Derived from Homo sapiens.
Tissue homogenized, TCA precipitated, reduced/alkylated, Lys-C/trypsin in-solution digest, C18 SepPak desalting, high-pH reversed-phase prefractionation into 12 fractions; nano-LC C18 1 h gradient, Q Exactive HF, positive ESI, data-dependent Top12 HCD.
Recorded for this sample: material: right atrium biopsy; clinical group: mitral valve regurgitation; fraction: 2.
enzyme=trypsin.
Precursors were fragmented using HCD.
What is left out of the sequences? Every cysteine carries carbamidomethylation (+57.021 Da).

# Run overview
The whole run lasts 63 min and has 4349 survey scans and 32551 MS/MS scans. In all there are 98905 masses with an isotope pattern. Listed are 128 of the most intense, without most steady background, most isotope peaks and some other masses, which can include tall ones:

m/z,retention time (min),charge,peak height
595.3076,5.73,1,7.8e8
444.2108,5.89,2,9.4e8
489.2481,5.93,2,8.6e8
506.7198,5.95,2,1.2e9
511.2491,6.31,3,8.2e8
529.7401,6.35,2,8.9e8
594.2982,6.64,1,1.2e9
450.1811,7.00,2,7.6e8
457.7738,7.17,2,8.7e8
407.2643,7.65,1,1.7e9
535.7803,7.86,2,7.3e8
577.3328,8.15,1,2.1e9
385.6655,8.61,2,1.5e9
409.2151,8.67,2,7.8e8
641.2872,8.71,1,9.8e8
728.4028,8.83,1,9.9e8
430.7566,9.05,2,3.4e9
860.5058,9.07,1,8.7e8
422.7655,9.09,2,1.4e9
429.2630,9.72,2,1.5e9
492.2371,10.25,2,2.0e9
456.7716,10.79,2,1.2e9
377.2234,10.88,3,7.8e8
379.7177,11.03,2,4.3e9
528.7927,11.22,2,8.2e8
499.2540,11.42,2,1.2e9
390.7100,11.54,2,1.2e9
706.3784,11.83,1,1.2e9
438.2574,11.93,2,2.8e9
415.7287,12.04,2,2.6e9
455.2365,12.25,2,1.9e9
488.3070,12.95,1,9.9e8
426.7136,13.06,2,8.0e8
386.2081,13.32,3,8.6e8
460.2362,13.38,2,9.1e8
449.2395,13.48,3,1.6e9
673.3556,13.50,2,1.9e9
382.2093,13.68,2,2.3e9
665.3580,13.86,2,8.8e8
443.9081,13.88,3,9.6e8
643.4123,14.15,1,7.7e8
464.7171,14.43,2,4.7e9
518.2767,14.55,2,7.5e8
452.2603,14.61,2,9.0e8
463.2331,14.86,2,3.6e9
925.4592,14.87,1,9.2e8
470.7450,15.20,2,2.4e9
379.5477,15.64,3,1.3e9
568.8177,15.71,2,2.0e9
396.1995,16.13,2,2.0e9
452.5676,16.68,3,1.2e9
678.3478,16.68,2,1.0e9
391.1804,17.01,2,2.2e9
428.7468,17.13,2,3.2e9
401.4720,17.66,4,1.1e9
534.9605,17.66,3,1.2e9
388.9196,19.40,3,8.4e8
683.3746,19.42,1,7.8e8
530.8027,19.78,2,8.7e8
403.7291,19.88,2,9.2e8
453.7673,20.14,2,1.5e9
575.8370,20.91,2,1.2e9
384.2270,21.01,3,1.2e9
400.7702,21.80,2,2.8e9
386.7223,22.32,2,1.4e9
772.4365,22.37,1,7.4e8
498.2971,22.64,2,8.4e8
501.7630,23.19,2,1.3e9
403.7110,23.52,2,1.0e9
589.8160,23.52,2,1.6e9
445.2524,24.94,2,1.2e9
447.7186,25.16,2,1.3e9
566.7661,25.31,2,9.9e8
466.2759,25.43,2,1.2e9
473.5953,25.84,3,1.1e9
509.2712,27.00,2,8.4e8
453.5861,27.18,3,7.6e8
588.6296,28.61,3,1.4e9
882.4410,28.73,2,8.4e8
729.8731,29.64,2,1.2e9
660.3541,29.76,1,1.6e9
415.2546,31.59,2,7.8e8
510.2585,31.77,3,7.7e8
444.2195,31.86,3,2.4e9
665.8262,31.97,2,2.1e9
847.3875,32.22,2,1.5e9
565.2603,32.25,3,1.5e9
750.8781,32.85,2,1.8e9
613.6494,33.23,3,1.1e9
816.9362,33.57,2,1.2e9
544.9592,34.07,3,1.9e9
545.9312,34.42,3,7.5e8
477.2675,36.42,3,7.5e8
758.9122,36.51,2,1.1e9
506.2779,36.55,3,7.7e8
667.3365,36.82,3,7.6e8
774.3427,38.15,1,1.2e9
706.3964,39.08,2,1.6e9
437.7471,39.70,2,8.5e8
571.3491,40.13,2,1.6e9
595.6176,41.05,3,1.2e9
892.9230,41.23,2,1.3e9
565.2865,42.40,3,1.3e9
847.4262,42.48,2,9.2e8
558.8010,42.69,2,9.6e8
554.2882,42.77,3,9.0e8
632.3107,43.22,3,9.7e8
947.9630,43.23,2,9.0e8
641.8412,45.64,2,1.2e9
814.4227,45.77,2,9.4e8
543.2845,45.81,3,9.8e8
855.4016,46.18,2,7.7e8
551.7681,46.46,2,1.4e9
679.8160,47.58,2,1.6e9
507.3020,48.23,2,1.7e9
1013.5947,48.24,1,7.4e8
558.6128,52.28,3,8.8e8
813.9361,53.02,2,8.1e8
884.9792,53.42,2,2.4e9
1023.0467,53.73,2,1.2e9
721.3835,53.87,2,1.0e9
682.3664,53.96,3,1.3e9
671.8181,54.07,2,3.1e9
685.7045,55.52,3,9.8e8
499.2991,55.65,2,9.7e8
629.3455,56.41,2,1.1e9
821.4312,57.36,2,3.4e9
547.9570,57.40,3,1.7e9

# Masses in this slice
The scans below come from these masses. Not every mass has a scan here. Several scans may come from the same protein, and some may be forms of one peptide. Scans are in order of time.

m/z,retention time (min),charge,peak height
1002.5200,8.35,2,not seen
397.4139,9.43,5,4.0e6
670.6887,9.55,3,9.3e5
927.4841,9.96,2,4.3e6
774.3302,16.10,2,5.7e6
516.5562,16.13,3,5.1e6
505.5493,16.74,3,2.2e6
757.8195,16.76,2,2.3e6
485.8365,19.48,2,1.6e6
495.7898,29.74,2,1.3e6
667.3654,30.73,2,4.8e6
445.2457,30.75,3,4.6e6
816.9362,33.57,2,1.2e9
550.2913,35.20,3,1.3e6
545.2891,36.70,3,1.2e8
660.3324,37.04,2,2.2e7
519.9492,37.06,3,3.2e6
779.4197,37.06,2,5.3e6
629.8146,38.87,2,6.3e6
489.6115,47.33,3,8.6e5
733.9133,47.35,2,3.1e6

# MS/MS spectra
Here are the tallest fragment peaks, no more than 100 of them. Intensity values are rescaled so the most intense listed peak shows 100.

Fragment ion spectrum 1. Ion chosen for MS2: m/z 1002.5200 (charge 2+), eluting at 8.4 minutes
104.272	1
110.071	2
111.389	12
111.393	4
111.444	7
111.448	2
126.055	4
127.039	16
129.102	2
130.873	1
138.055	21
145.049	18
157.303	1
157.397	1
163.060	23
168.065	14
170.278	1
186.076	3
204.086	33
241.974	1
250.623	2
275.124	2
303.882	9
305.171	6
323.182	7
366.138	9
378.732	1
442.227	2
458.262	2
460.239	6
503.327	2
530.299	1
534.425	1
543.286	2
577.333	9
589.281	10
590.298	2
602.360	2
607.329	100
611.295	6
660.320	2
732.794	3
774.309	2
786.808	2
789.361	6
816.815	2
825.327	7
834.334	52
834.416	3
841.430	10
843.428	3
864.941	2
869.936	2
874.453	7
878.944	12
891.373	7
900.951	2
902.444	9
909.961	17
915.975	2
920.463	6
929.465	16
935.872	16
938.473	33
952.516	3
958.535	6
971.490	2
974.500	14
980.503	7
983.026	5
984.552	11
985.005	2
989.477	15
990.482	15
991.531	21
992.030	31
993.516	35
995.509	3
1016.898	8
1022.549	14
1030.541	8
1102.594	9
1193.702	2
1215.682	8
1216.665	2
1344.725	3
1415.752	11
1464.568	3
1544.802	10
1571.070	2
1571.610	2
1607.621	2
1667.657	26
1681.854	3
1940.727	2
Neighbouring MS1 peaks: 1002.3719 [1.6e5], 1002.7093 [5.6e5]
Interpretation: no reliable match

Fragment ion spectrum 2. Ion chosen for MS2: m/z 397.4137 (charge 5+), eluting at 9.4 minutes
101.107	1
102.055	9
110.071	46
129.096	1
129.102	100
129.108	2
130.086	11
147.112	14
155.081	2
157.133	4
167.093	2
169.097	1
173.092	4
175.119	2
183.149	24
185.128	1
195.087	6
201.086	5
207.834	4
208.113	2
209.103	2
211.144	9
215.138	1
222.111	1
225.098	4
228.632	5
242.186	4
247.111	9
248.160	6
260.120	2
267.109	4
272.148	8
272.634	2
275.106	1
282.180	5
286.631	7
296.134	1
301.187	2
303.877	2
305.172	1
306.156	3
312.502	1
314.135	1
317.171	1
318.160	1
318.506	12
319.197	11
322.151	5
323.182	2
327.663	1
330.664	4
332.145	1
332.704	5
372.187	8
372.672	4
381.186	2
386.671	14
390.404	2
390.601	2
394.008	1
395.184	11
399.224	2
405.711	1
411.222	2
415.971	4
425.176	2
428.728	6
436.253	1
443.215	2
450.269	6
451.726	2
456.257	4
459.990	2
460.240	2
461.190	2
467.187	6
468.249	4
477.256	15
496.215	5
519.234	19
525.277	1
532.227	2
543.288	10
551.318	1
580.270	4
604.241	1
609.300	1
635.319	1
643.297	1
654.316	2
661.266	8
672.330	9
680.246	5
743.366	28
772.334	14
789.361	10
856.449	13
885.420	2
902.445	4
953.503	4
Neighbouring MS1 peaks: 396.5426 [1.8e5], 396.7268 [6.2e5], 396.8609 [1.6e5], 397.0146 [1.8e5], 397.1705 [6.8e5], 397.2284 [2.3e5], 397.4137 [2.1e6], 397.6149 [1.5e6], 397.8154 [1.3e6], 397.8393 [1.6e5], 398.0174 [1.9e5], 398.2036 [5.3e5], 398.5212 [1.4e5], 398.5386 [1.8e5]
Interpretation: KGHHEAEIKPLAQ[Deamidated]SHATK
Estimated probability: 0.50
Close rivals: KGHHEAELKPLAQ[Deamidated]SHATK (confidence 0.45)
Source protein: Myoglobin (MB, P02144)
Annotation (top candidate): {"101.107": "a1+", "102.055": "immonium E", "110.071": "immonium H", "129.102": "y1-H2O+", "130.086": "y1-NH3+", "147.112": "y1+", "155.081": "internal AT-H2O", "157.133": "internal LA-CO", "167.093": "internal GH-CO", "169.097": "b2-NH3+", "173.092": "internal AT", "183.149": "internal PL-CO", "185.128": "internal LA", "195.087": "internal GH", "201.086": "internal EA", "209.103": "internal HA", "211.144": "internal PL", "222.111": "b4-NH3++", "225.098": "internal SH", "228.632": "y4++", "242.186": "internal IK", "248.160": "y2+", "267.109": "internal HE", "272.148": "y5++", "282.180": "internal PLA", "286.631": "b5-NH3++", "296.134": "internal SHA", "301.187": "y3-H2O+", "305.172": "b3-H2O+", "306.156": "b3-NH3+", "318.506": "y9+++", "319.197": "y3+", "322.151": "b6-NH3++", "323.182": "b3+", "327.663": "y6-H2O++", "330.664": "b6++", "332.145": "internal GHH", "372.187": "y7++", "386.671": "b7-NH3++", "394.008": "precursor-NH3^5", "395.184": "b7++", "411.222": "internal PLAQ[Deamidated]", "425.176": "internal AQ[Deamidated]SH", "428.728": "y8++", "443.215": "b4-NH3+", "451.726": "b8++", "456.257": "y4+", "460.240": "b4+", "461.190": "internal GHHE", "467.187": "internal HEAE", "468.249": "y9-H2O++", "477.256": "y9++", "525.277": "y5-H2O+", "543.288": "y5+", "643.297": "b6-NH3+", "654.316": "y6-H2O+", "672.330": "y6+", "743.366": "y7+", "772.334": "b7-NH3+", "789.361": "b7+", "856.449": "y8+", "885.420": "b8-NH3+", "902.445": "b8+", "953.503": "y9+"}

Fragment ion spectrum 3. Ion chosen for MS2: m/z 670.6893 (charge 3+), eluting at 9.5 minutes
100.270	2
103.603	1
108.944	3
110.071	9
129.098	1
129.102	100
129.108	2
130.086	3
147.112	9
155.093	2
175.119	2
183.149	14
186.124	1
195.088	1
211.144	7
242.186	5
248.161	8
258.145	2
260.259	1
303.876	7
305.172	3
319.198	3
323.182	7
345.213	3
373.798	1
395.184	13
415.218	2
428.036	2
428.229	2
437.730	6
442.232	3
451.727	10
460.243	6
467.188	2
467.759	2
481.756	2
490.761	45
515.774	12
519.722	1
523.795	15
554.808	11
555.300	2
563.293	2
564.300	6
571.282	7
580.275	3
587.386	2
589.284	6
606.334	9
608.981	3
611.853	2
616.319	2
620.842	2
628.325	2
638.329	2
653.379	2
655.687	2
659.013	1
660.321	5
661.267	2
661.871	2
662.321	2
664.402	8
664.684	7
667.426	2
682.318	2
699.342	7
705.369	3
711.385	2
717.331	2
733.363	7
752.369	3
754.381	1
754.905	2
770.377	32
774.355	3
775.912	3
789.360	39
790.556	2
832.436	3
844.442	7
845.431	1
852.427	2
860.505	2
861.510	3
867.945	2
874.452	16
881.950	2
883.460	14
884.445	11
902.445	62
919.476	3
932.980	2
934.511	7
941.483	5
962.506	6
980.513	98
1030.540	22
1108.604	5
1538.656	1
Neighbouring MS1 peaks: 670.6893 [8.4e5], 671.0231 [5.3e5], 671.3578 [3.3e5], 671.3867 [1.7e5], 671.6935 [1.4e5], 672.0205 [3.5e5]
Interpretation: KGHHEAEIKPLAQS[Formyl]HATK
Estimated probability: 0.45
Close rivals: KGHHEAELKPLAQS[Formyl]HATK (confidence 0.40)
Source protein: Myoglobin (MB, P02144)
Annotation (top candidate): {"110.071": "immonium H", "129.102": "y1-H2O+", "130.086": "y1-NH3+", "147.112": "y1+", "183.149": "internal PL-CO", "186.124": "b2+", "195.088": "internal GH", "211.144": "internal PL", "242.186": "internal IK", "248.161": "y2+", "305.172": "b3-H2O+", "319.198": "y3+", "323.182": "b3+", "395.184": "b7++", "442.232": "y8++", "451.727": "b8++", "460.243": "b4+", "467.188": "internal HEAE", "481.756": "y9-H2O++", "490.761": "y9++", "515.774": "b9++", "554.808": "y10++", "555.300": "b10-H2O++", "563.293": "y15+++", "564.300": "b10++", "571.282": "y5+", "589.284": "b5+", "608.981": "y16+++", "620.842": "b11++", "660.321": "b6+", "662.321": "internal PLAQS[Formyl]H", "664.684": "precursor-H2O+++", "682.318": "y6-NH3+", "699.342": "y6+", "711.385": "y13++", "752.369": "y7-H2O+", "770.377": "y7+", "775.912": "y14++", "789.360": "b7+", "844.442": "y15++", "874.452": "a8+", "881.950": "b16++", "883.460": "y8+", "884.445": "b8-H2O+", "902.445": "b8+", "941.483": "y17++", "962.506": "y9-H2O+", "980.513": "y9+", "1030.540": "b9+", "1108.604": "y10+"}

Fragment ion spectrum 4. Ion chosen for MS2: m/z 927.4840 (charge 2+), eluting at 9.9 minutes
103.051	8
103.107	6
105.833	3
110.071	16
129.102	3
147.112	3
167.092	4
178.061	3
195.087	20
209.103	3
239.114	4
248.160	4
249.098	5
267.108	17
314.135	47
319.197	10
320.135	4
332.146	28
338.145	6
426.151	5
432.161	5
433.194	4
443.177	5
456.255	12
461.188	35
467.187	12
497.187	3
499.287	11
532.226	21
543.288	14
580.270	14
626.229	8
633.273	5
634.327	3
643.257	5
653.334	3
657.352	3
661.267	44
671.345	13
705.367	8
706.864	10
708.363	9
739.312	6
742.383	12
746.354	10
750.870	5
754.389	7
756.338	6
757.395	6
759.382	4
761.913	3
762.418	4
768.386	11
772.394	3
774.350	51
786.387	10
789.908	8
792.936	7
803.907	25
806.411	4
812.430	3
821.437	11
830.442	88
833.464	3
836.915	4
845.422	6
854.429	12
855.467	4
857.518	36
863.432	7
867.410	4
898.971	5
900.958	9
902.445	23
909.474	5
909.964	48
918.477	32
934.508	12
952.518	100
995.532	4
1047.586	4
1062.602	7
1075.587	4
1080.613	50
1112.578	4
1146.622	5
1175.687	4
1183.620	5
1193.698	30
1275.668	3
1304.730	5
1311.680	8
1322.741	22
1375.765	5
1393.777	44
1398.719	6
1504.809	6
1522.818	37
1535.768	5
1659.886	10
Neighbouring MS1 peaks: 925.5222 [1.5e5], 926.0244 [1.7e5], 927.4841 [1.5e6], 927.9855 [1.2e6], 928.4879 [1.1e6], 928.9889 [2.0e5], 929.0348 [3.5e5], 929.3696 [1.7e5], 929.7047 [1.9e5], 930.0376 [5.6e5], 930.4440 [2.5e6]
Interpretation: GHHEAEIKPLAQSHATK
Estimated probability: 0.60
Close rivals: GHHEAELKPLAQSHATK (confidence 0.40)
Source protein: Myoglobin (MB, P02144)
Annotation (top candidate): {"110.071": "immonium H", "129.102": "y1-H2O+", "147.112": "y1+", "167.092": "a2+", "195.087": "b2+", "209.103": "internal HA", "239.114": "internal HE-CO", "248.160": "y2+", "249.098": "internal HE-H2O", "267.108": "internal HE", "314.135": "b3-H2O+", "319.197": "y3+", "320.135": "internal HEA-H2O", "332.146": "b3+", "338.145": "internal HEA", "433.194": "a4+", "443.177": "b4-H2O+", "456.255": "y4+", "461.188": "b4+", "467.187": "internal HEAE", "532.226": "b5+", "543.288": "y5+", "633.273": "a6+", "634.327": "internal PLAQSH", "643.257": "b6-H2O+", "653.334": "y6-H2O+", "661.267": "b6+", "671.345": "y6+", "742.383": "y7+", "746.354": "a7+", "756.338": "b7-H2O+", "759.382": "b14-H2O++", "761.913": "y14++", "762.418": "y14++ 13C", "768.386": "b14++", "774.350": "b7+", "803.907": "b15++", "821.437": "y15-H2O++", "830.442": "y15++", "845.422": "b16-H2O++", "854.429": "b16++", "855.467": "y8+", "898.971": "y16++", "902.445": "b8+", "918.477": "precursor-H2O++", "934.508": "y9-H2O+", "952.518": "y9+", "1062.602": "y10-H2O+", "1080.613": "y10+", "1112.578": "b10+", "1175.687": "y11-H2O+", "1183.620": "b11+", "1193.698": "y11+", "1304.730": "y12-H2O+", "1311.680": "b12+", "1322.741": "y12+", "1375.765": "y13-H2O+", "1393.777": "y13+", "1398.719": "b13+", "1504.809": "y14-H2O+", "1522.818": "y14+", "1535.768": "b14+", "1659.886": "y15+"}

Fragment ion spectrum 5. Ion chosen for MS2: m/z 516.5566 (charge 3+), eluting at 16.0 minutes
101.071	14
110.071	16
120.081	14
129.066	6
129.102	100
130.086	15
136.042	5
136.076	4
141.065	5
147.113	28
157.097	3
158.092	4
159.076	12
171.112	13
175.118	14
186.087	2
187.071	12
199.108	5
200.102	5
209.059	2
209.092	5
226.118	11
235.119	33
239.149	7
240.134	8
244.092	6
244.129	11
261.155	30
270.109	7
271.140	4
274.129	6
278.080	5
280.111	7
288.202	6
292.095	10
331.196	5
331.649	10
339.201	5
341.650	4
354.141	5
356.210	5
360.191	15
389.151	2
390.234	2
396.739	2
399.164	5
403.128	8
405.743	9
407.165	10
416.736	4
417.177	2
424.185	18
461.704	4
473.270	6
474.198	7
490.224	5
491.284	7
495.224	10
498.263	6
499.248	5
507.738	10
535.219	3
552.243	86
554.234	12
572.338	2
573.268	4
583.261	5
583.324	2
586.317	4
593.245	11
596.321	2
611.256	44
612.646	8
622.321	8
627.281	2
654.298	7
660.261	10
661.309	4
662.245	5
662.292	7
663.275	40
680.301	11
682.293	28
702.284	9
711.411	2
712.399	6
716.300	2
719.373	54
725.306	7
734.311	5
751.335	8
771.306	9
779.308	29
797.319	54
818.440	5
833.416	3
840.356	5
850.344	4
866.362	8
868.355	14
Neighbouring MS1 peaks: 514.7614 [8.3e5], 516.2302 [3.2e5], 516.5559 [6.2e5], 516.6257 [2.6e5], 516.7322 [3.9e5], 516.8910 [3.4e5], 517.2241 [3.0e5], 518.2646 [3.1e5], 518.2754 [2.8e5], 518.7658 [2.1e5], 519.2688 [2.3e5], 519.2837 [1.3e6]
Interpretation: HPGDFGADAQGAM[Dioxidation]NK
Estimated probability: 0.90
Source protein: Myoglobin (MB, P02144)
Annotation: {"101.071": "immonium Q", "110.071": "immonium H", "120.081": "immonium F", "129.066": "internal GA", "129.102": "y1-H2O+", "130.086": "y1-NH3+", "147.113": "y1+", "158.092": "internal QG-CO", "159.076": "internal AD-CO", "186.087": "internal QG", "187.071": "internal AD", "200.102": "internal AQ", "235.119": "b2+", "244.092": "internal GAD", "244.129": "y2-NH3+", "261.155": "y2+", "270.109": "internal PGD", "274.129": "b3-H2O+", "278.080": "internal M[Dioxidation]N", "292.095": "internal GAM[Dioxidation]", "341.650": "b7++", "389.151": "b4-H2O+", "399.164": "b8++", "407.165": "b4+", "417.177": "internal PGDF", "424.185": "y3+", "474.198": "internal PGDFG", "495.224": "y4+", "535.219": "y5-NH3+", "552.243": "y5+", "554.234": "b5+", "583.261": "a6+", "593.245": "b6-H2O+", "611.256": "b6+", "654.298": "a7+", "663.275": "y6-NH3+", "680.301": "y6+", "682.293": "b7+", "734.311": "y7-NH3+", "751.335": "y7+", "779.308": "b8-H2O+", "797.319": "b8+", "840.356": "a9+", "850.344": "b9-H2O+", "866.362": "y8+", "868.355": "b9+"}

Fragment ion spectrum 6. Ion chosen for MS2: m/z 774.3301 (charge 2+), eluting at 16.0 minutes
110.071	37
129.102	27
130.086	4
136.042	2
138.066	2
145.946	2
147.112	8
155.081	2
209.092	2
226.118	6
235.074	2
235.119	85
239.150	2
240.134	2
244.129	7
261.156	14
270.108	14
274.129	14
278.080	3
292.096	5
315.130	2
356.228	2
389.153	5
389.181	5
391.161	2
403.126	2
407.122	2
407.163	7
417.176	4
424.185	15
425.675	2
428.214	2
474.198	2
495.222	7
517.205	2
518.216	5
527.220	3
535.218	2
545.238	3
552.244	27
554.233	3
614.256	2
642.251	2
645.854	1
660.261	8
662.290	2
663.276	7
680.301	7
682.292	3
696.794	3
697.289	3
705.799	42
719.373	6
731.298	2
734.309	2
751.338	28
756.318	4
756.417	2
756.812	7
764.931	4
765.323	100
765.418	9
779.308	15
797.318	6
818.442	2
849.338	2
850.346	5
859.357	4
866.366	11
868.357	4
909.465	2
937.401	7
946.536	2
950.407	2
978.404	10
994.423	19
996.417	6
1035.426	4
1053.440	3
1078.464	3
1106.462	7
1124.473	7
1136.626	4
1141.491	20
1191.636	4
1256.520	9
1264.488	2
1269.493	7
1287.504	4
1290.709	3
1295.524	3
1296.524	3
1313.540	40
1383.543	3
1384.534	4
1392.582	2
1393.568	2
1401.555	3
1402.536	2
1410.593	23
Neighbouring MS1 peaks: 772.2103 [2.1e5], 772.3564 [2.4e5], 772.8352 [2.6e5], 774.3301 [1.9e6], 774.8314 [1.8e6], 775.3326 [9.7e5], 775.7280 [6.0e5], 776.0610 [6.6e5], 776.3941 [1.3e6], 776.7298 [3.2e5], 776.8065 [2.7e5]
Same neutral mass as scan 5, in a different charge state and at about the same time. The peaks in common include scan 5's y1+, y2+, y3+, y4+, y5+, y6+, y7+ and y8+.
Interpretation: HPGDFGADAQGAM[Dioxidation]NK
Estimated probability: 0.90
Source protein: Myoglobin (MB, P02144)
Annotation: {"110.071": "immonium H", "129.102": "y1-H2O+", "130.086": "y1-NH3+", "147.112": "y1+", "155.081": "internal PG", "235.074": "internal AM[Dioxidation]", "235.119": "b2+", "244.129": "y2-NH3+", "261.156": "y2+", "270.108": "internal PGD", "274.129": "b3-H2O+", "278.080": "internal M[Dioxidation]N", "292.096": "internal GAM[Dioxidation]", "315.130": "internal DAQ", "389.153": "b4-H2O+", "391.161": "internal DFGA", "407.163": "b4+", "417.176": "internal PGDF", "424.185": "y3+", "425.675": "b9-H2O++", "474.198": "internal PGDFG", "495.222": "y4+", "518.216": "b11-H2O++", "527.220": "b11++", "535.218": "y5-NH3+", "545.238": "internal PGDFGA", "552.244": "y5+", "554.233": "b5+", "663.276": "y6-NH3+", "680.301": "y6+", "682.292": "b7+", "696.794": "y14-H2O++", "697.289": "y14-NH3++", "705.799": "y14++", "734.309": "y7-NH3+", "751.338": "y7+", "765.323": "precursor-H2O++", "779.308": "b8-H2O+", "797.318": "b8+", "849.338": "y8-NH3+", "850.346": "b9-H2O+", "866.366": "y8+", "868.357": "b9+", "937.401": "y9+", "978.404": "b10-H2O+", "994.423": "y10+", "996.417": "b10+", "1035.426": "b11-H2O+", "1053.440": "b11+", "1106.462": "b12-H2O+", "1124.473": "b12+", "1141.491": "y11+", "1256.520": "y12+", "1269.493": "b13-H2O+", "1287.504": "b13+", "1295.524": "y13-H2O+", "1296.524": "y13-NH3+", "1313.540": "y13+", "1383.543": "b14-H2O+", "1392.582": "y14-H2O+", "1393.568": "y14-NH3+", "1401.555": "b14+", "1410.593": "y14+"}

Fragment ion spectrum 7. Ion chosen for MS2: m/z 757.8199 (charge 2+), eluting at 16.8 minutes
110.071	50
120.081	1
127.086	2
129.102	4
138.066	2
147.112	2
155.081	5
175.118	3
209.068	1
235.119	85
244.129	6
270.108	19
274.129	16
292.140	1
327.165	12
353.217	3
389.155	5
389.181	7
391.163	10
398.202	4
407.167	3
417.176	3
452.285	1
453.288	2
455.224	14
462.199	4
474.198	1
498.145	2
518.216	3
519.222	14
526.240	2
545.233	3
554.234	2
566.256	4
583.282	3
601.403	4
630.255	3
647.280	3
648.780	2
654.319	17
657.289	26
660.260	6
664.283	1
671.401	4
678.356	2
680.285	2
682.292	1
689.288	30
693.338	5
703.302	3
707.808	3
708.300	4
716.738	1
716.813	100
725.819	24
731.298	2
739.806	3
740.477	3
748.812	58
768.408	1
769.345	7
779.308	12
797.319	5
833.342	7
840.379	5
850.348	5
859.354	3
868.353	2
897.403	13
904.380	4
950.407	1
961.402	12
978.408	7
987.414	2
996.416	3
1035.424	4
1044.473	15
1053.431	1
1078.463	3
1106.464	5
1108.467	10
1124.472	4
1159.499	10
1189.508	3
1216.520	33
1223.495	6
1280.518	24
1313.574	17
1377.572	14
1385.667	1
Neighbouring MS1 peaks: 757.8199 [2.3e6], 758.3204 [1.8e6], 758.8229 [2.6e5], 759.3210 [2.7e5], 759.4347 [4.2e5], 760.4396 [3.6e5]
Against scan 6, the neutral mass is about 33.02 Da lighter. Recurring here: that scan's b5+, b7+, b8+, b9+, b10+, b11+, b12+ and y1+. Shifted by that mass: scan 6's y3+ to 391.163, y4+ to 462.199, y5+ to 519.222, y6+ to 647.280, y8+ to 833.342.
Interpretation: HPGDFGADAQGAM[Oxidation]N[Ammonia-loss]K
Estimated probability: 0.90
Source protein: Myoglobin (MB, P02144)
Annotation: {"110.071": "immonium H", "120.081": "immonium F", "127.086": "internal PG-CO", "129.102": "y1-H2O+", "147.112": "y1+", "155.081": "internal PG", "235.119": "b2+", "244.129": "y2+", "270.108": "internal PGD", "274.129": "b3-H2O+", "292.140": "b3+", "327.165": "y3-CH4SO+", "389.155": "b4-H2O+", "391.163": "y3+", "398.202": "y4-CH4SO+", "407.167": "b4+", "417.176": "y8++", "455.224": "y5-CH4SO+", "462.199": "y4+", "474.198": "internal PGDFG", "518.216": "b11-H2O++", "519.222": "y5+", "526.240": "a5+", "545.233": "internal PGDFGA", "554.234": "b5+", "583.282": "y6-CH4SO+", "630.255": "y6-NH3+", "647.280": "y6+", "654.319": "y7-CH4SO+", "657.289": "y14-CH4SO++", "664.283": "b7-H2O+", "680.285": "y14-H2O++", "682.292": "b7+", "689.288": "y14++", "725.819": "precursor-CH4SO++", "748.812": "precursor-H2O++", "769.345": "y8-CH4SO+", "779.308": "b8-H2O+", "797.319": "b8+", "833.342": "y8+", "840.379": "y9-CH4SO+", "850.348": "b9-H2O+", "868.353": "b9+", "897.403": "y10-CH4SO+", "904.380": "y9+", "961.402": "y10+", "978.408": "b10-H2O+", "996.416": "b10+", "1035.424": "b11-H2O+", "1044.473": "y11-CH4SO+", "1053.431": "b11+", "1106.464": "b12-H2O+", "1108.467": "y11+", "1124.472": "b12+", "1159.499": "y12-CH4SO+", "1216.520": "y13-CH4SO+", "1223.495": "y12+", "1280.518": "y13+", "1313.574": "y14-CH4SO+", "1377.572": "y14+"}

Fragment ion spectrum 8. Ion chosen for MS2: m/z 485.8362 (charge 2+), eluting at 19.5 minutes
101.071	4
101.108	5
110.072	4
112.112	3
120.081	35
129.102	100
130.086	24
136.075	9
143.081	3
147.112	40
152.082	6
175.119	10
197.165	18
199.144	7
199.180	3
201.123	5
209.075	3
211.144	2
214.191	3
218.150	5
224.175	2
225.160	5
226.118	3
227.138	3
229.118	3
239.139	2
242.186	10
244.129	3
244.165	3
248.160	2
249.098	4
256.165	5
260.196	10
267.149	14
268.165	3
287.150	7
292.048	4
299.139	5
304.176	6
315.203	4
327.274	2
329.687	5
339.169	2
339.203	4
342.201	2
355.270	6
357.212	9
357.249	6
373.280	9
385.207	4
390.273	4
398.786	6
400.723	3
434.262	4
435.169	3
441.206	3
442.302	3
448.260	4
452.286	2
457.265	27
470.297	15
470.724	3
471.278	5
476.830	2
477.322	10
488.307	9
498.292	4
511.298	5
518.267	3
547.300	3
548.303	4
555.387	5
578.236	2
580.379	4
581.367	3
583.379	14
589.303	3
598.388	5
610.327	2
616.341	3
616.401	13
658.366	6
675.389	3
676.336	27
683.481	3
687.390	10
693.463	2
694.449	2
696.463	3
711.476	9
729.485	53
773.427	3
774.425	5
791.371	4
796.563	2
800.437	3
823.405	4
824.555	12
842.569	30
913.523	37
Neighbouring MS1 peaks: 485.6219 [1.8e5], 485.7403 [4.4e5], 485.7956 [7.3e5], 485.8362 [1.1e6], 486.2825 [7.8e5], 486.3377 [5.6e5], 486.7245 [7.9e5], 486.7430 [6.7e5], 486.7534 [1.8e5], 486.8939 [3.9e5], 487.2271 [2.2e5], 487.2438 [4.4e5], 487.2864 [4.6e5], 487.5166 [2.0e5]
Interpretation: KIIKDILK
Estimated probability: 0.99
Source protein: Pre-mRNA-processing factor 40 homolog A (PRPF40A, O75400) (or a close relative)
Annotation: {"101.108": "a1+", "129.102": "y1-H2O+", "130.086": "y1-NH3+", "147.112": "y1+", "214.191": "a2+", "224.175": "b2-H2O+", "225.160": "b2-NH3+", "242.186": "b2+", "260.196": "y2+", "327.274": "a3+", "342.201": "internal DIL", "355.270": "b3+", "357.212": "internal IKD", "373.280": "y3+", "470.297": "y4-H2O+", "471.278": "y4-NH3+", "476.830": "precursor-H2O++", "477.322": "precursor-NH3++", "488.307": "y4+", "580.379": "b5-H2O+", "581.367": "b5-NH3+", "598.388": "b5+", "616.401": "y5+", "683.481": "a6+", "693.463": "b6-H2O+", "694.449": "b6-NH3+", "711.476": "b6+", "729.485": "y6+", "796.563": "a7+", "824.555": "b7+", "842.569": "y7+"}
Probably co-isolated: FFSAQTNR [z=2] - y1+ 175.119, y4+ 518.267, y5+ 589.303, y6+ 676.336, y7+ 823.405

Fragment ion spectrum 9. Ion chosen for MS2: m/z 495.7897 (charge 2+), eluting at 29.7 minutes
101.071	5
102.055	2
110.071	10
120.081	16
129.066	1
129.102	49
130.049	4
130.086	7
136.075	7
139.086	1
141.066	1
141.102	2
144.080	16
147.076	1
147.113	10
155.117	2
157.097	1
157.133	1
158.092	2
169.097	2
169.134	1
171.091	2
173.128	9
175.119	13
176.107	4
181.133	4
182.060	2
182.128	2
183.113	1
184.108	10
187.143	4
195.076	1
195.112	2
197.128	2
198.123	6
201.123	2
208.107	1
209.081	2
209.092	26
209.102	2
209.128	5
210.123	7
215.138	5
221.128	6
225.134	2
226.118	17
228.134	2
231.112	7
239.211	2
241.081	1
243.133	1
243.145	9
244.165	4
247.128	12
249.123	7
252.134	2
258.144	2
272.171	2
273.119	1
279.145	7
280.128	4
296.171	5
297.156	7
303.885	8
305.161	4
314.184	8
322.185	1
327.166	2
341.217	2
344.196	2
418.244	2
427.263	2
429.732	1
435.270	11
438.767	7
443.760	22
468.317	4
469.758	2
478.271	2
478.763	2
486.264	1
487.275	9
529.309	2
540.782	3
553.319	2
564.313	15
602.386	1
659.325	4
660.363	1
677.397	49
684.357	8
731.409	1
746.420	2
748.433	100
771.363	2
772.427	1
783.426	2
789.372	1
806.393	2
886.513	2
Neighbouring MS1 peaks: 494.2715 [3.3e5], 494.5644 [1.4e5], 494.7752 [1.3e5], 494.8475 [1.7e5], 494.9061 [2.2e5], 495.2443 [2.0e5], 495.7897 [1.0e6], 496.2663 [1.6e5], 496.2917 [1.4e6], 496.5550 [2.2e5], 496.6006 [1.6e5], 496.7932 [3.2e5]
Interpretation: NKALELFR
Estimated probability: 0.99
Source protein: Myoglobin (MB, P02144)
Annotation: {"102.055": "immonium E", "120.081": "immonium F", "158.092": "y1-NH3+", "175.119": "y1+", "215.138": "internal LE-CO", "225.134": "b2-H2O+", "226.118": "b2-NH3+", "243.133": "internal LE", "243.145": "b2+", "296.171": "b3-H2O+", "297.156": "b3-NH3+", "305.161": "y2-NH3+", "314.184": "b3+", "322.185": "y2+", "418.244": "y3-NH3+", "427.263": "b4+", "435.270": "y3+", "438.767": "y7++", "487.275": "precursor-NH3++", "564.313": "y4+", "677.397": "y5+", "731.409": "y6-NH3+", "748.433": "y6+"}

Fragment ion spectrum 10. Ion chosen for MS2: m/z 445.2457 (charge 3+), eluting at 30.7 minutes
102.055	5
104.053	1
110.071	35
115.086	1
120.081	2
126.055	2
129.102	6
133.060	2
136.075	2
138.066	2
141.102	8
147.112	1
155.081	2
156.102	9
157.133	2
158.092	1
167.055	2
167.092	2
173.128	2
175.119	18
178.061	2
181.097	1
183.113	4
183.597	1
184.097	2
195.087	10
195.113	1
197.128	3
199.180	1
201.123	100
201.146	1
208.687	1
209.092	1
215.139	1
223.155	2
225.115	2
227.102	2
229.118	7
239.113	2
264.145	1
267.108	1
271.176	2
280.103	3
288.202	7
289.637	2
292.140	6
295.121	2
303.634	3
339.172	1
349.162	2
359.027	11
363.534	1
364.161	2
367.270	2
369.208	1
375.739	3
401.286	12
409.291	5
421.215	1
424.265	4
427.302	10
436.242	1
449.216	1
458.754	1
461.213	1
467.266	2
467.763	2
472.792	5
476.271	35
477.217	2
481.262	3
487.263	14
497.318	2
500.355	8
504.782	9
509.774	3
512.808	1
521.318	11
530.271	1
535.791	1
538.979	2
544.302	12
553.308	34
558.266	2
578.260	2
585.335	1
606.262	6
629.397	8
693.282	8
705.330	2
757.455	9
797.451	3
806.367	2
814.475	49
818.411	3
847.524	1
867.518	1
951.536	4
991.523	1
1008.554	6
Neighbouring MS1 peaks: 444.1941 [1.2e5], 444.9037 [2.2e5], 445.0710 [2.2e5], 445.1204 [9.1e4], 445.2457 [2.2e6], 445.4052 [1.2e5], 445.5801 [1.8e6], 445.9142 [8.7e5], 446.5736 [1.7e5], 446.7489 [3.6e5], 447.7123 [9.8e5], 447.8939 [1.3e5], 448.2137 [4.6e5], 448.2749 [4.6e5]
Interpretation: DIPGHGQEVLIR
Estimated probability: 0.99
Source protein: Myoglobin (MB, P02144)
Annotation: {"102.055": "immonium E", "110.071": "immonium H", "155.081": "internal PG", "158.092": "y1-NH3+", "167.092": "internal GH-CO", "175.119": "y1+", "195.087": "internal GH", "201.123": "a2+", "201.146": "y3++", "229.118": "b2+", "271.176": "y2-NH3+", "288.202": "y2+", "292.140": "internal PGH", "349.162": "internal PGHG", "369.208": "y10+++", "401.286": "y3+", "467.266": "y8-H2O++", "467.763": "y8-NH3++", "476.271": "y8++", "477.217": "internal PGHGQ", "500.355": "y4+", "504.782": "y9++", "544.302": "y10-H2O++", "553.308": "y10++", "606.262": "internal PGHGQE", "629.397": "y5+", "705.330": "b7+", "757.455": "y6+", "797.451": "y7-NH3+", "814.475": "y7+", "951.536": "y8+", "991.523": "y9-NH3+", "1008.554": "y9+"}

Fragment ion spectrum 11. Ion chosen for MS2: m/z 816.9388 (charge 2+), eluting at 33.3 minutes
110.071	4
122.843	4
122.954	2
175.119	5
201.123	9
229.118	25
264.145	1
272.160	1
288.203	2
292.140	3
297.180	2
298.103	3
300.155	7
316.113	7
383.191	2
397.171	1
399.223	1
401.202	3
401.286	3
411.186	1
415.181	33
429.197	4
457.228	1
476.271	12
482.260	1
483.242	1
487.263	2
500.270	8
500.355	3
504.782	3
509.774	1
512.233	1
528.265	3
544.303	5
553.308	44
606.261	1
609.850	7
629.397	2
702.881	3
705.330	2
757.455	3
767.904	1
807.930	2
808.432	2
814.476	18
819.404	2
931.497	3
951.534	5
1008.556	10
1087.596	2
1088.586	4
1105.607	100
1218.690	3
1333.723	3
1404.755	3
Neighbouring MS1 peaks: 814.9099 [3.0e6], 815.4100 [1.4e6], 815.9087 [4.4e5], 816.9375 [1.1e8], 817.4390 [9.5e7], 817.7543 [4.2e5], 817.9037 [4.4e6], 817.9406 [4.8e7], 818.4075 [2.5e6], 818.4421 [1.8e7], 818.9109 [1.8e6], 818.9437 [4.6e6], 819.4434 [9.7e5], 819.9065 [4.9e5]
Relative to scan 10, this peptide measures about 299.15 Da heavier. Recurring here: that scan's y5+, y6+, y7+, y8+, y8++, y9+, y9++ and y10++. Shifted by that mass: scan 10's b2+ to 528.265 (b5+ here).
Interpretation: VEADIPGHGQEVLIR
Estimated probability: 0.99
Source protein: Myoglobin (MB, P02144)
Annotation: {"110.071": "immonium H", "175.119": "y1+", "201.123": "a2+", "229.118": "b2+", "272.160": "a3+", "288.203": "y2+", "292.140": "internal PGH", "298.103": "internal EAD-H2O", "300.155": "b3+", "316.113": "internal EAD", "383.191": "internal DIPG", "397.171": "b4-H2O+", "401.286": "y3+", "415.181": "b4+", "429.197": "internal EADI", "476.271": "y8++", "500.270": "a5+", "500.355": "y4+", "504.782": "y9++", "528.265": "b5+", "544.303": "y10-H2O++", "553.308": "y10++", "606.261": "internal PGHGQE", "609.850": "y11++", "629.397": "y5+", "702.881": "y13++", "757.455": "y6+", "807.930": "precursor-H2O++", "808.432": "precursor-H2O++ 13C", "814.476": "y7+", "819.404": "b8+", "951.534": "y8+", "1008.556": "y9+", "1087.596": "y10-H2O+", "1088.586": "y10-NH3+", "1105.607": "y10+", "1218.690": "y11+", "1333.723": "y12+", "1404.755": "y13+"}

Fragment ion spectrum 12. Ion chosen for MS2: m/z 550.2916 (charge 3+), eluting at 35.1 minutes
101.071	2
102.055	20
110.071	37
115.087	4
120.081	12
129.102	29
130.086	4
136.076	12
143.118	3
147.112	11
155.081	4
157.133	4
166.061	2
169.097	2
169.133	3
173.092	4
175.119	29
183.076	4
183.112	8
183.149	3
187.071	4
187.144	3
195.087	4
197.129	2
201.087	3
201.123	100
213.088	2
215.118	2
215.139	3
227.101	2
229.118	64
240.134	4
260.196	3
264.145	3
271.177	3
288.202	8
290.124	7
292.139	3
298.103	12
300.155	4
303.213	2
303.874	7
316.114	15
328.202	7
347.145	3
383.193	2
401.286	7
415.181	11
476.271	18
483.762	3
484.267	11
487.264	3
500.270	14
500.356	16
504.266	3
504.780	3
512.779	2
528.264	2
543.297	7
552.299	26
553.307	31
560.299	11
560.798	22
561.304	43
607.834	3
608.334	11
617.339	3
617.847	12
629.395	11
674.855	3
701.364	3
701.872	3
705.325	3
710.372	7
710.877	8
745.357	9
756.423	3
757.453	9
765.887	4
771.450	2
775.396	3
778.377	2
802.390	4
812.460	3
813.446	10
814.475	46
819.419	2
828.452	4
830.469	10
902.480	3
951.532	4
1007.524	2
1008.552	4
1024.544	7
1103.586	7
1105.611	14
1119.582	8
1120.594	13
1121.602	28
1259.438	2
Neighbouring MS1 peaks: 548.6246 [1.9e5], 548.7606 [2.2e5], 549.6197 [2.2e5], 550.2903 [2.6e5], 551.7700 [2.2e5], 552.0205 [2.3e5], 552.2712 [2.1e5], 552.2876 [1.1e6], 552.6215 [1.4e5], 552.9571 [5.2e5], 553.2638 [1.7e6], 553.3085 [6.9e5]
Relative to scan 11, the neutral mass is about 15.99 Da heavier. Shared peaks include that scan's y4+, y5+, y6+, y7+, y8+, y8++, y9+ and y9++. Moved by the same mass, divided by the ion's charge: scan 11's y10+ to 1121.602, y10++ to 561.304, y11++ to 617.847, y13++ to 710.877.
Interpretation: VEADIP[Oxidation]GHGQEVLIR
Estimated probability: 0.65
Source protein: Myoglobin (MB, P02144), if the peptide is right
Annotation: {"101.071": "immonium Q", "102.055": "immonium E", "110.071": "immonium H", "173.092": "internal EA-CO", "175.119": "y1+", "183.076": "internal EA-H2O", "187.071": "internal AD", "195.087": "internal GH", "201.087": "internal EA", "201.123": "a2+", "229.118": "b2+", "271.177": "y2-NH3+", "288.202": "y2+", "298.103": "internal EAD-H2O", "300.155": "b3+", "316.114": "internal EAD", "401.286": "y3+", "415.181": "b4+", "476.271": "y8++", "500.270": "a5+", "500.356": "y4+", "504.780": "y9++", "528.264": "b5+", "552.299": "y10-H2O++", "561.304": "y10++", "617.847": "y11++", "629.395": "y5+", "701.872": "y13-H2O++", "710.877": "y13++", "757.453": "y6+", "775.396": "y14++", "814.475": "y7+", "951.532": "y8+", "1008.552": "y9+", "1103.586": "y10-H2O+", "1121.602": "y10+"}

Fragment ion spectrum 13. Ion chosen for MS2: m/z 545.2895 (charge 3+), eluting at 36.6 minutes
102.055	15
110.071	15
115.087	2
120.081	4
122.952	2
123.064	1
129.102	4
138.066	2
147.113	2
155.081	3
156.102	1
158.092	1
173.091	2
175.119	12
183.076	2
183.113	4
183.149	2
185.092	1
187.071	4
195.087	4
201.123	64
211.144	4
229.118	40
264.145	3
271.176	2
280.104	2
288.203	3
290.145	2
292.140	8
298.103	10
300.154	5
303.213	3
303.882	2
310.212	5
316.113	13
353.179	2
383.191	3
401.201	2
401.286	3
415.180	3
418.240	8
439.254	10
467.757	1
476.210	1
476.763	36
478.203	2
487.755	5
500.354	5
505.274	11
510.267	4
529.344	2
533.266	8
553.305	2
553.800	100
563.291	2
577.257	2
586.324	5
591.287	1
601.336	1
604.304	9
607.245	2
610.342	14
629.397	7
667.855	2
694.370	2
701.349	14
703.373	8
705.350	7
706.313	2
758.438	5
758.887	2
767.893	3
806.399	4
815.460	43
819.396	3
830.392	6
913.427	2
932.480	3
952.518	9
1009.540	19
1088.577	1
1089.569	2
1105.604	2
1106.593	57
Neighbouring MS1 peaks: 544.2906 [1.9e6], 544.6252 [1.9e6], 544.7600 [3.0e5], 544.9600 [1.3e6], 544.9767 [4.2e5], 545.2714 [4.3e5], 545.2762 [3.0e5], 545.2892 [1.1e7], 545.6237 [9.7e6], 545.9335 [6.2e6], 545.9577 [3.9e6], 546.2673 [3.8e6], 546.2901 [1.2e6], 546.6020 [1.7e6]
Relative to scan 11, the neutral mass is about 0.98 Da heavier. Recurring here: that scan's b3+, b4+, b8+, y1+, y2+, y3+, y4+ and y5+. Moved by the same mass, divided by the ion's charge: scan 11's y6+ to 758.438, y7+ to 815.460, y8+ to 952.518, y8++ to 476.763, y9+ to 1009.540.
Interpretation: VEADIPGHGQ[Deamidated]EVLIR
Estimated probability: 0.99
Source protein: Myoglobin (MB, P02144)
Annotation: {"102.055": "immonium E", "110.071": "immonium H", "155.081": "internal PG", "158.092": "y1-NH3+", "175.119": "y1+", "183.149": "internal IP-CO", "187.071": "internal AD", "195.087": "internal GH", "201.123": "a2+", "211.144": "internal IP", "229.118": "b2+", "271.176": "y2-NH3+", "288.203": "y2+", "292.140": "internal PGH", "298.103": "internal EAD-H2O", "300.154": "b3+", "316.113": "internal EAD", "383.191": "internal DIPG", "401.201": "b8-H2O++", "401.286": "y3+", "415.180": "b4+", "467.757": "y8-H2O++", "476.763": "y8++", "478.203": "internal PGHGQ[Deamidated]", "500.354": "y4+", "505.274": "y9++", "553.800": "y10++", "601.336": "y11-H2O++", "607.245": "internal PGHGQ[Deamidated]E", "610.342": "y11++", "629.397": "y5+", "667.855": "y12++", "694.370": "y13-H2O++", "703.373": "y13++", "758.438": "y6+", "758.887": "y14-H2O++", "767.893": "y14++", "815.460": "y7+", "819.396": "b8+", "952.518": "y8+", "1009.540": "y9+", "1088.577": "y10-H2O+", "1089.569": "y10-NH3+", "1106.593": "y10+"}

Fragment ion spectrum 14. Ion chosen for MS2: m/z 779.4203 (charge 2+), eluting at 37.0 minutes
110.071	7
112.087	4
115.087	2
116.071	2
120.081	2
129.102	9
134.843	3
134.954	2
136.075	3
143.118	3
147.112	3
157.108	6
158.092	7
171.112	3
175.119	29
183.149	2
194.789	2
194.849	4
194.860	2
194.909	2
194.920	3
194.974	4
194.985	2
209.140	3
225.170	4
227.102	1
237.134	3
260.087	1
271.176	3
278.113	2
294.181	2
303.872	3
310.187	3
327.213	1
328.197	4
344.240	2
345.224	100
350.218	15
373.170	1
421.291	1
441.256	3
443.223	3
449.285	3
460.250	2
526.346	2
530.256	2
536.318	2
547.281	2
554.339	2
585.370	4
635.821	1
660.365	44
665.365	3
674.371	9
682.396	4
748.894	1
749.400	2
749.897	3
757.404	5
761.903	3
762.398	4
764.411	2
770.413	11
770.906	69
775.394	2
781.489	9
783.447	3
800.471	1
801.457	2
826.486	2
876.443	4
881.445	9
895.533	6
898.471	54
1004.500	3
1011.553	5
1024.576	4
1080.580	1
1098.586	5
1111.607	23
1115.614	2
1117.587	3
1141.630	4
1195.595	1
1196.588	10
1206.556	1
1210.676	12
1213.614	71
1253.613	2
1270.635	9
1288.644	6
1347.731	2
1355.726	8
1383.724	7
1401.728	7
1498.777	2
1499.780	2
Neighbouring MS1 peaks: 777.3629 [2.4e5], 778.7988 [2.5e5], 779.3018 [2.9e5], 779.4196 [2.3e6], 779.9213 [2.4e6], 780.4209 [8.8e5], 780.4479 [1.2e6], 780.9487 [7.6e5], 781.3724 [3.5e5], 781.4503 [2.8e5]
Interpretation: RIGNLQTDLSDGLR
Estimated probability: 0.99
Source protein: Filamin-B (FLNB, O75369)
Annotation: {"112.087": "immonium R-NH3", "143.118": "internal IG-CO", "157.108": "y1-H2O+", "158.092": "y1-NH3+", "171.112": "internal IG", "175.119": "y1+", "260.087": "internal SDG", "271.176": "y2-NH3+", "310.187": "b3-NH3+", "327.213": "b3+", "328.197": "y3-NH3+", "345.224": "y3+", "373.170": "internal LSDG", "441.256": "b4+", "443.223": "y4-NH3+", "460.250": "y4+", "526.346": "a5+", "530.256": "y5-NH3+", "547.281": "y5+", "554.339": "b5+", "635.821": "b12++", "660.365": "y6+", "665.365": "b6-NH3+", "682.396": "b6+", "770.413": "precursor-H2O++", "770.906": "precursor-NH3++", "775.394": "y7+", "783.447": "b7+", "876.443": "y8+", "881.445": "b8-NH3+", "898.471": "b8+", "1004.500": "y9+", "1011.553": "b9+", "1080.580": "b10-H2O+", "1098.586": "b10+", "1117.587": "y10+", "1195.595": "b11-H2O+", "1196.588": "b11-NH3+", "1213.614": "b11+", "1253.613": "b12-NH3+", "1270.635": "b12+", "1288.644": "y12+", "1355.726": "a13+", "1383.724": "b13+", "1401.728": "y13+"}

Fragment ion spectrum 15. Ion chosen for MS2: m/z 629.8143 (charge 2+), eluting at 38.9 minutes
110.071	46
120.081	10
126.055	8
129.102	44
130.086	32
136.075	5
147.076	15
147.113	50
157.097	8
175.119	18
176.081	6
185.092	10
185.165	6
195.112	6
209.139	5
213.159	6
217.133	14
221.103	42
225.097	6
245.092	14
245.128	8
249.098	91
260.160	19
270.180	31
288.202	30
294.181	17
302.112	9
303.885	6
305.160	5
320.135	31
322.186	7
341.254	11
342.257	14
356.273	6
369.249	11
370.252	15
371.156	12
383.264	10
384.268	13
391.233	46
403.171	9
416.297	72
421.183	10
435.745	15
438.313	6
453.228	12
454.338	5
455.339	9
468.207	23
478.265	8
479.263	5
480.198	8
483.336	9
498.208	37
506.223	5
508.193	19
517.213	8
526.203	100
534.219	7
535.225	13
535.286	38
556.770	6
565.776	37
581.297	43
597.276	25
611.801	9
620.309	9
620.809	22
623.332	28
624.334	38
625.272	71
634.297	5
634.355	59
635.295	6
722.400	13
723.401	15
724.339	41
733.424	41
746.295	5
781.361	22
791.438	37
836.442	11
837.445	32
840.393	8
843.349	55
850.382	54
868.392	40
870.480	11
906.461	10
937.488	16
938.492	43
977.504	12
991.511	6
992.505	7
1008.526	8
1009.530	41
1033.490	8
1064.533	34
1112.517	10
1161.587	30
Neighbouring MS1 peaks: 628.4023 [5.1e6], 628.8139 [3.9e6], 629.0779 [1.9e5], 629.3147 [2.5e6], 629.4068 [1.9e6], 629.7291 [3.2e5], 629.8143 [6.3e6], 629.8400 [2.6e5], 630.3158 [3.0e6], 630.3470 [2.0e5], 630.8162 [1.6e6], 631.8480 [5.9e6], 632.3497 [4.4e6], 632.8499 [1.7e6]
Interpretation: FN[Ammonia-loss]GSHVVGSPFK
Estimated probability: 0.70
Source protein: Filamin-B (FLNB, O75369), if the peptide is right
Annotation: {"110.071": "immonium H", "120.081": "immonium F", "129.102": "y1-H2O+", "130.086": "y1-NH3+", "147.113": "y1+", "245.092": "b2+", "294.181": "y2+", "302.112": "b3+", "391.233": "y3+", "435.745": "y8++", "478.265": "y4+", "479.263": "y9++", "498.208": "a5+", "508.193": "b5-H2O+", "526.203": "b5+", "535.286": "y5+", "597.276": "a6+", "620.809": "precursor-H2O++", "625.272": "b6+", "634.355": "y6+", "724.339": "b7+", "733.424": "y7+", "781.361": "b8+", "840.393": "a9+", "850.382": "b9-H2O+", "868.392": "b9+", "870.480": "y8+", "1112.517": "b11+"}

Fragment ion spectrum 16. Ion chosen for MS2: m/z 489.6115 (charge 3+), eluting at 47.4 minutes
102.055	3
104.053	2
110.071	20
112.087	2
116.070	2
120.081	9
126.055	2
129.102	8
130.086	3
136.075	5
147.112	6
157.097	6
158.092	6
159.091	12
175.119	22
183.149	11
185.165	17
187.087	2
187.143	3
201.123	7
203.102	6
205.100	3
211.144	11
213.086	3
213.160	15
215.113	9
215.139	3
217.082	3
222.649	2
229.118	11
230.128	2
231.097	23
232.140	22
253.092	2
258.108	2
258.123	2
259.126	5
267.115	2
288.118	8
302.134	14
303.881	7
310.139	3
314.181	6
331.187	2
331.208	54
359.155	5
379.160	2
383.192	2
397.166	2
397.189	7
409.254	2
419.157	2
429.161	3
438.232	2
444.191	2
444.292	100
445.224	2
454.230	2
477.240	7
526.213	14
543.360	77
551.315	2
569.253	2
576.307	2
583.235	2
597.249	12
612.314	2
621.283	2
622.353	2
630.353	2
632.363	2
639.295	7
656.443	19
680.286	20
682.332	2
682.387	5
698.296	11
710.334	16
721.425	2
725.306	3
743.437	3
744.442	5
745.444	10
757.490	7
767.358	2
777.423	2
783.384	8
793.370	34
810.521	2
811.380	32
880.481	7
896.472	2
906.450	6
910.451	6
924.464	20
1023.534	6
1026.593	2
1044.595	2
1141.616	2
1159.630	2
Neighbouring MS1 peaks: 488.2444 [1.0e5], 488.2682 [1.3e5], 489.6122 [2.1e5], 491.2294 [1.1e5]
Interpretation: IPPDSEATLVLVGR
Estimated probability: 0.99
Source protein: Band 3 anion transport protein (SLC4A1, P02730)
Annotation: {"102.055": "immonium E", "112.087": "immonium R-NH3", "129.102": "internal VG-CO", "157.097": "internal VG", "158.092": "y1-NH3+", "175.119": "y1+", "183.149": "a2+", "185.165": "internal LV-CO", "187.143": "internal TL-CO", "211.144": "b2+", "213.086": "internal PD", "213.160": "internal LV", "215.113": "y2-NH3+", "215.139": "internal TL", "217.082": "internal SE", "222.649": "y4++", "232.140": "y2+", "288.118": "internal SEA", "302.134": "internal EAT", "310.139": "internal PPD", "314.181": "y3-NH3+", "331.208": "y3+", "429.161": "internal PDSE", "444.292": "y4+", "526.213": "internal PPDSE", "543.360": "y5+", "597.249": "internal PPDSEA", "621.283": "b6-H2O+", "639.295": "b6+", "656.443": "y6+", "710.334": "b7+", "757.490": "y7+", "783.384": "a8+", "793.370": "b8-H2O+", "810.521": "y8-H2O+", "811.380": "b8+", "896.472": "a9+", "906.450": "b9-H2O+", "924.464": "b9+", "1023.534": "b10+", "1026.593": "y10-H2O+", "1044.595": "y10+", "1141.616": "y11-H2O+", "1159.630": "y11+"}

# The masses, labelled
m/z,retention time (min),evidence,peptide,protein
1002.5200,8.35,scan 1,unlabelled,-
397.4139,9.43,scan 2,KGHHEAEIKPLAQ[Deamidated]SHATK (I or L uncertain),MB
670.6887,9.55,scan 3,KGHHEAEIKPLAQS[Formyl]HATK (I or L uncertain),MB
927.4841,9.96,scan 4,GHHEAEIKPLAQSHATK (I or L uncertain),MB
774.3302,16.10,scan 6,HPGDFGADAQGAM[Dioxidation]NK,MB
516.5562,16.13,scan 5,HPGDFGADAQGAM[Dioxidation]NK,MB
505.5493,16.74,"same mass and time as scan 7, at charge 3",HPGDFGADAQGAM[Oxidation]N[Ammonia-loss]K,MB
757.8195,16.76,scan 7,HPGDFGADAQGAM[Oxidation]N[Ammonia-loss]K,MB
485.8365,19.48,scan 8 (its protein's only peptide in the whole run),KIIKDILK,PRPF40A (or a close relative) (rests on one peptide)
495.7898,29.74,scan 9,NKALELFR,MB
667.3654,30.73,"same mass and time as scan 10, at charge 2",DIPGHGQEVLIR,MB
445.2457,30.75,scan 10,DIPGHGQEVLIR,MB
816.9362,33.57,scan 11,VEADIPGHGQEVLIR,MB
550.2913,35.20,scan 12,VEADIP[Oxidation]GHGQEVLIR (uncertain),"MB, if the peptide is right"
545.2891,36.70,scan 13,VEADIPGHGQ[Deamidated]EVLIR,MB
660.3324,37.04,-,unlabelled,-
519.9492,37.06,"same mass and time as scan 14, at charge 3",RIGNLQTDLSDGLR,FLNB
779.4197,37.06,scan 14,RIGNLQTDLSDGLR,FLNB
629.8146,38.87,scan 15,FN[Ammonia-loss]GSHVVGSPFK (uncertain),"FLNB, if the peptide is right"
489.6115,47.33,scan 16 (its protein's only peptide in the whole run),IPPDSEATLVLVGR,SLC4A1 (rests on one peptide)
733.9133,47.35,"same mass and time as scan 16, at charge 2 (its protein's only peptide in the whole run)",IPPDSEATLVLVGR,SLC4A1 (rests on one peptide)

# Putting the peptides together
- Scans 2, 3, 4, 5, 6, 7, 9, 10, 11 and 13: 6 peptides of Myoglobin (MB, P02144). These scans cover residues 18-32, 80-97 and 120-140 of its 154 residues. Scan 12 may belong here too.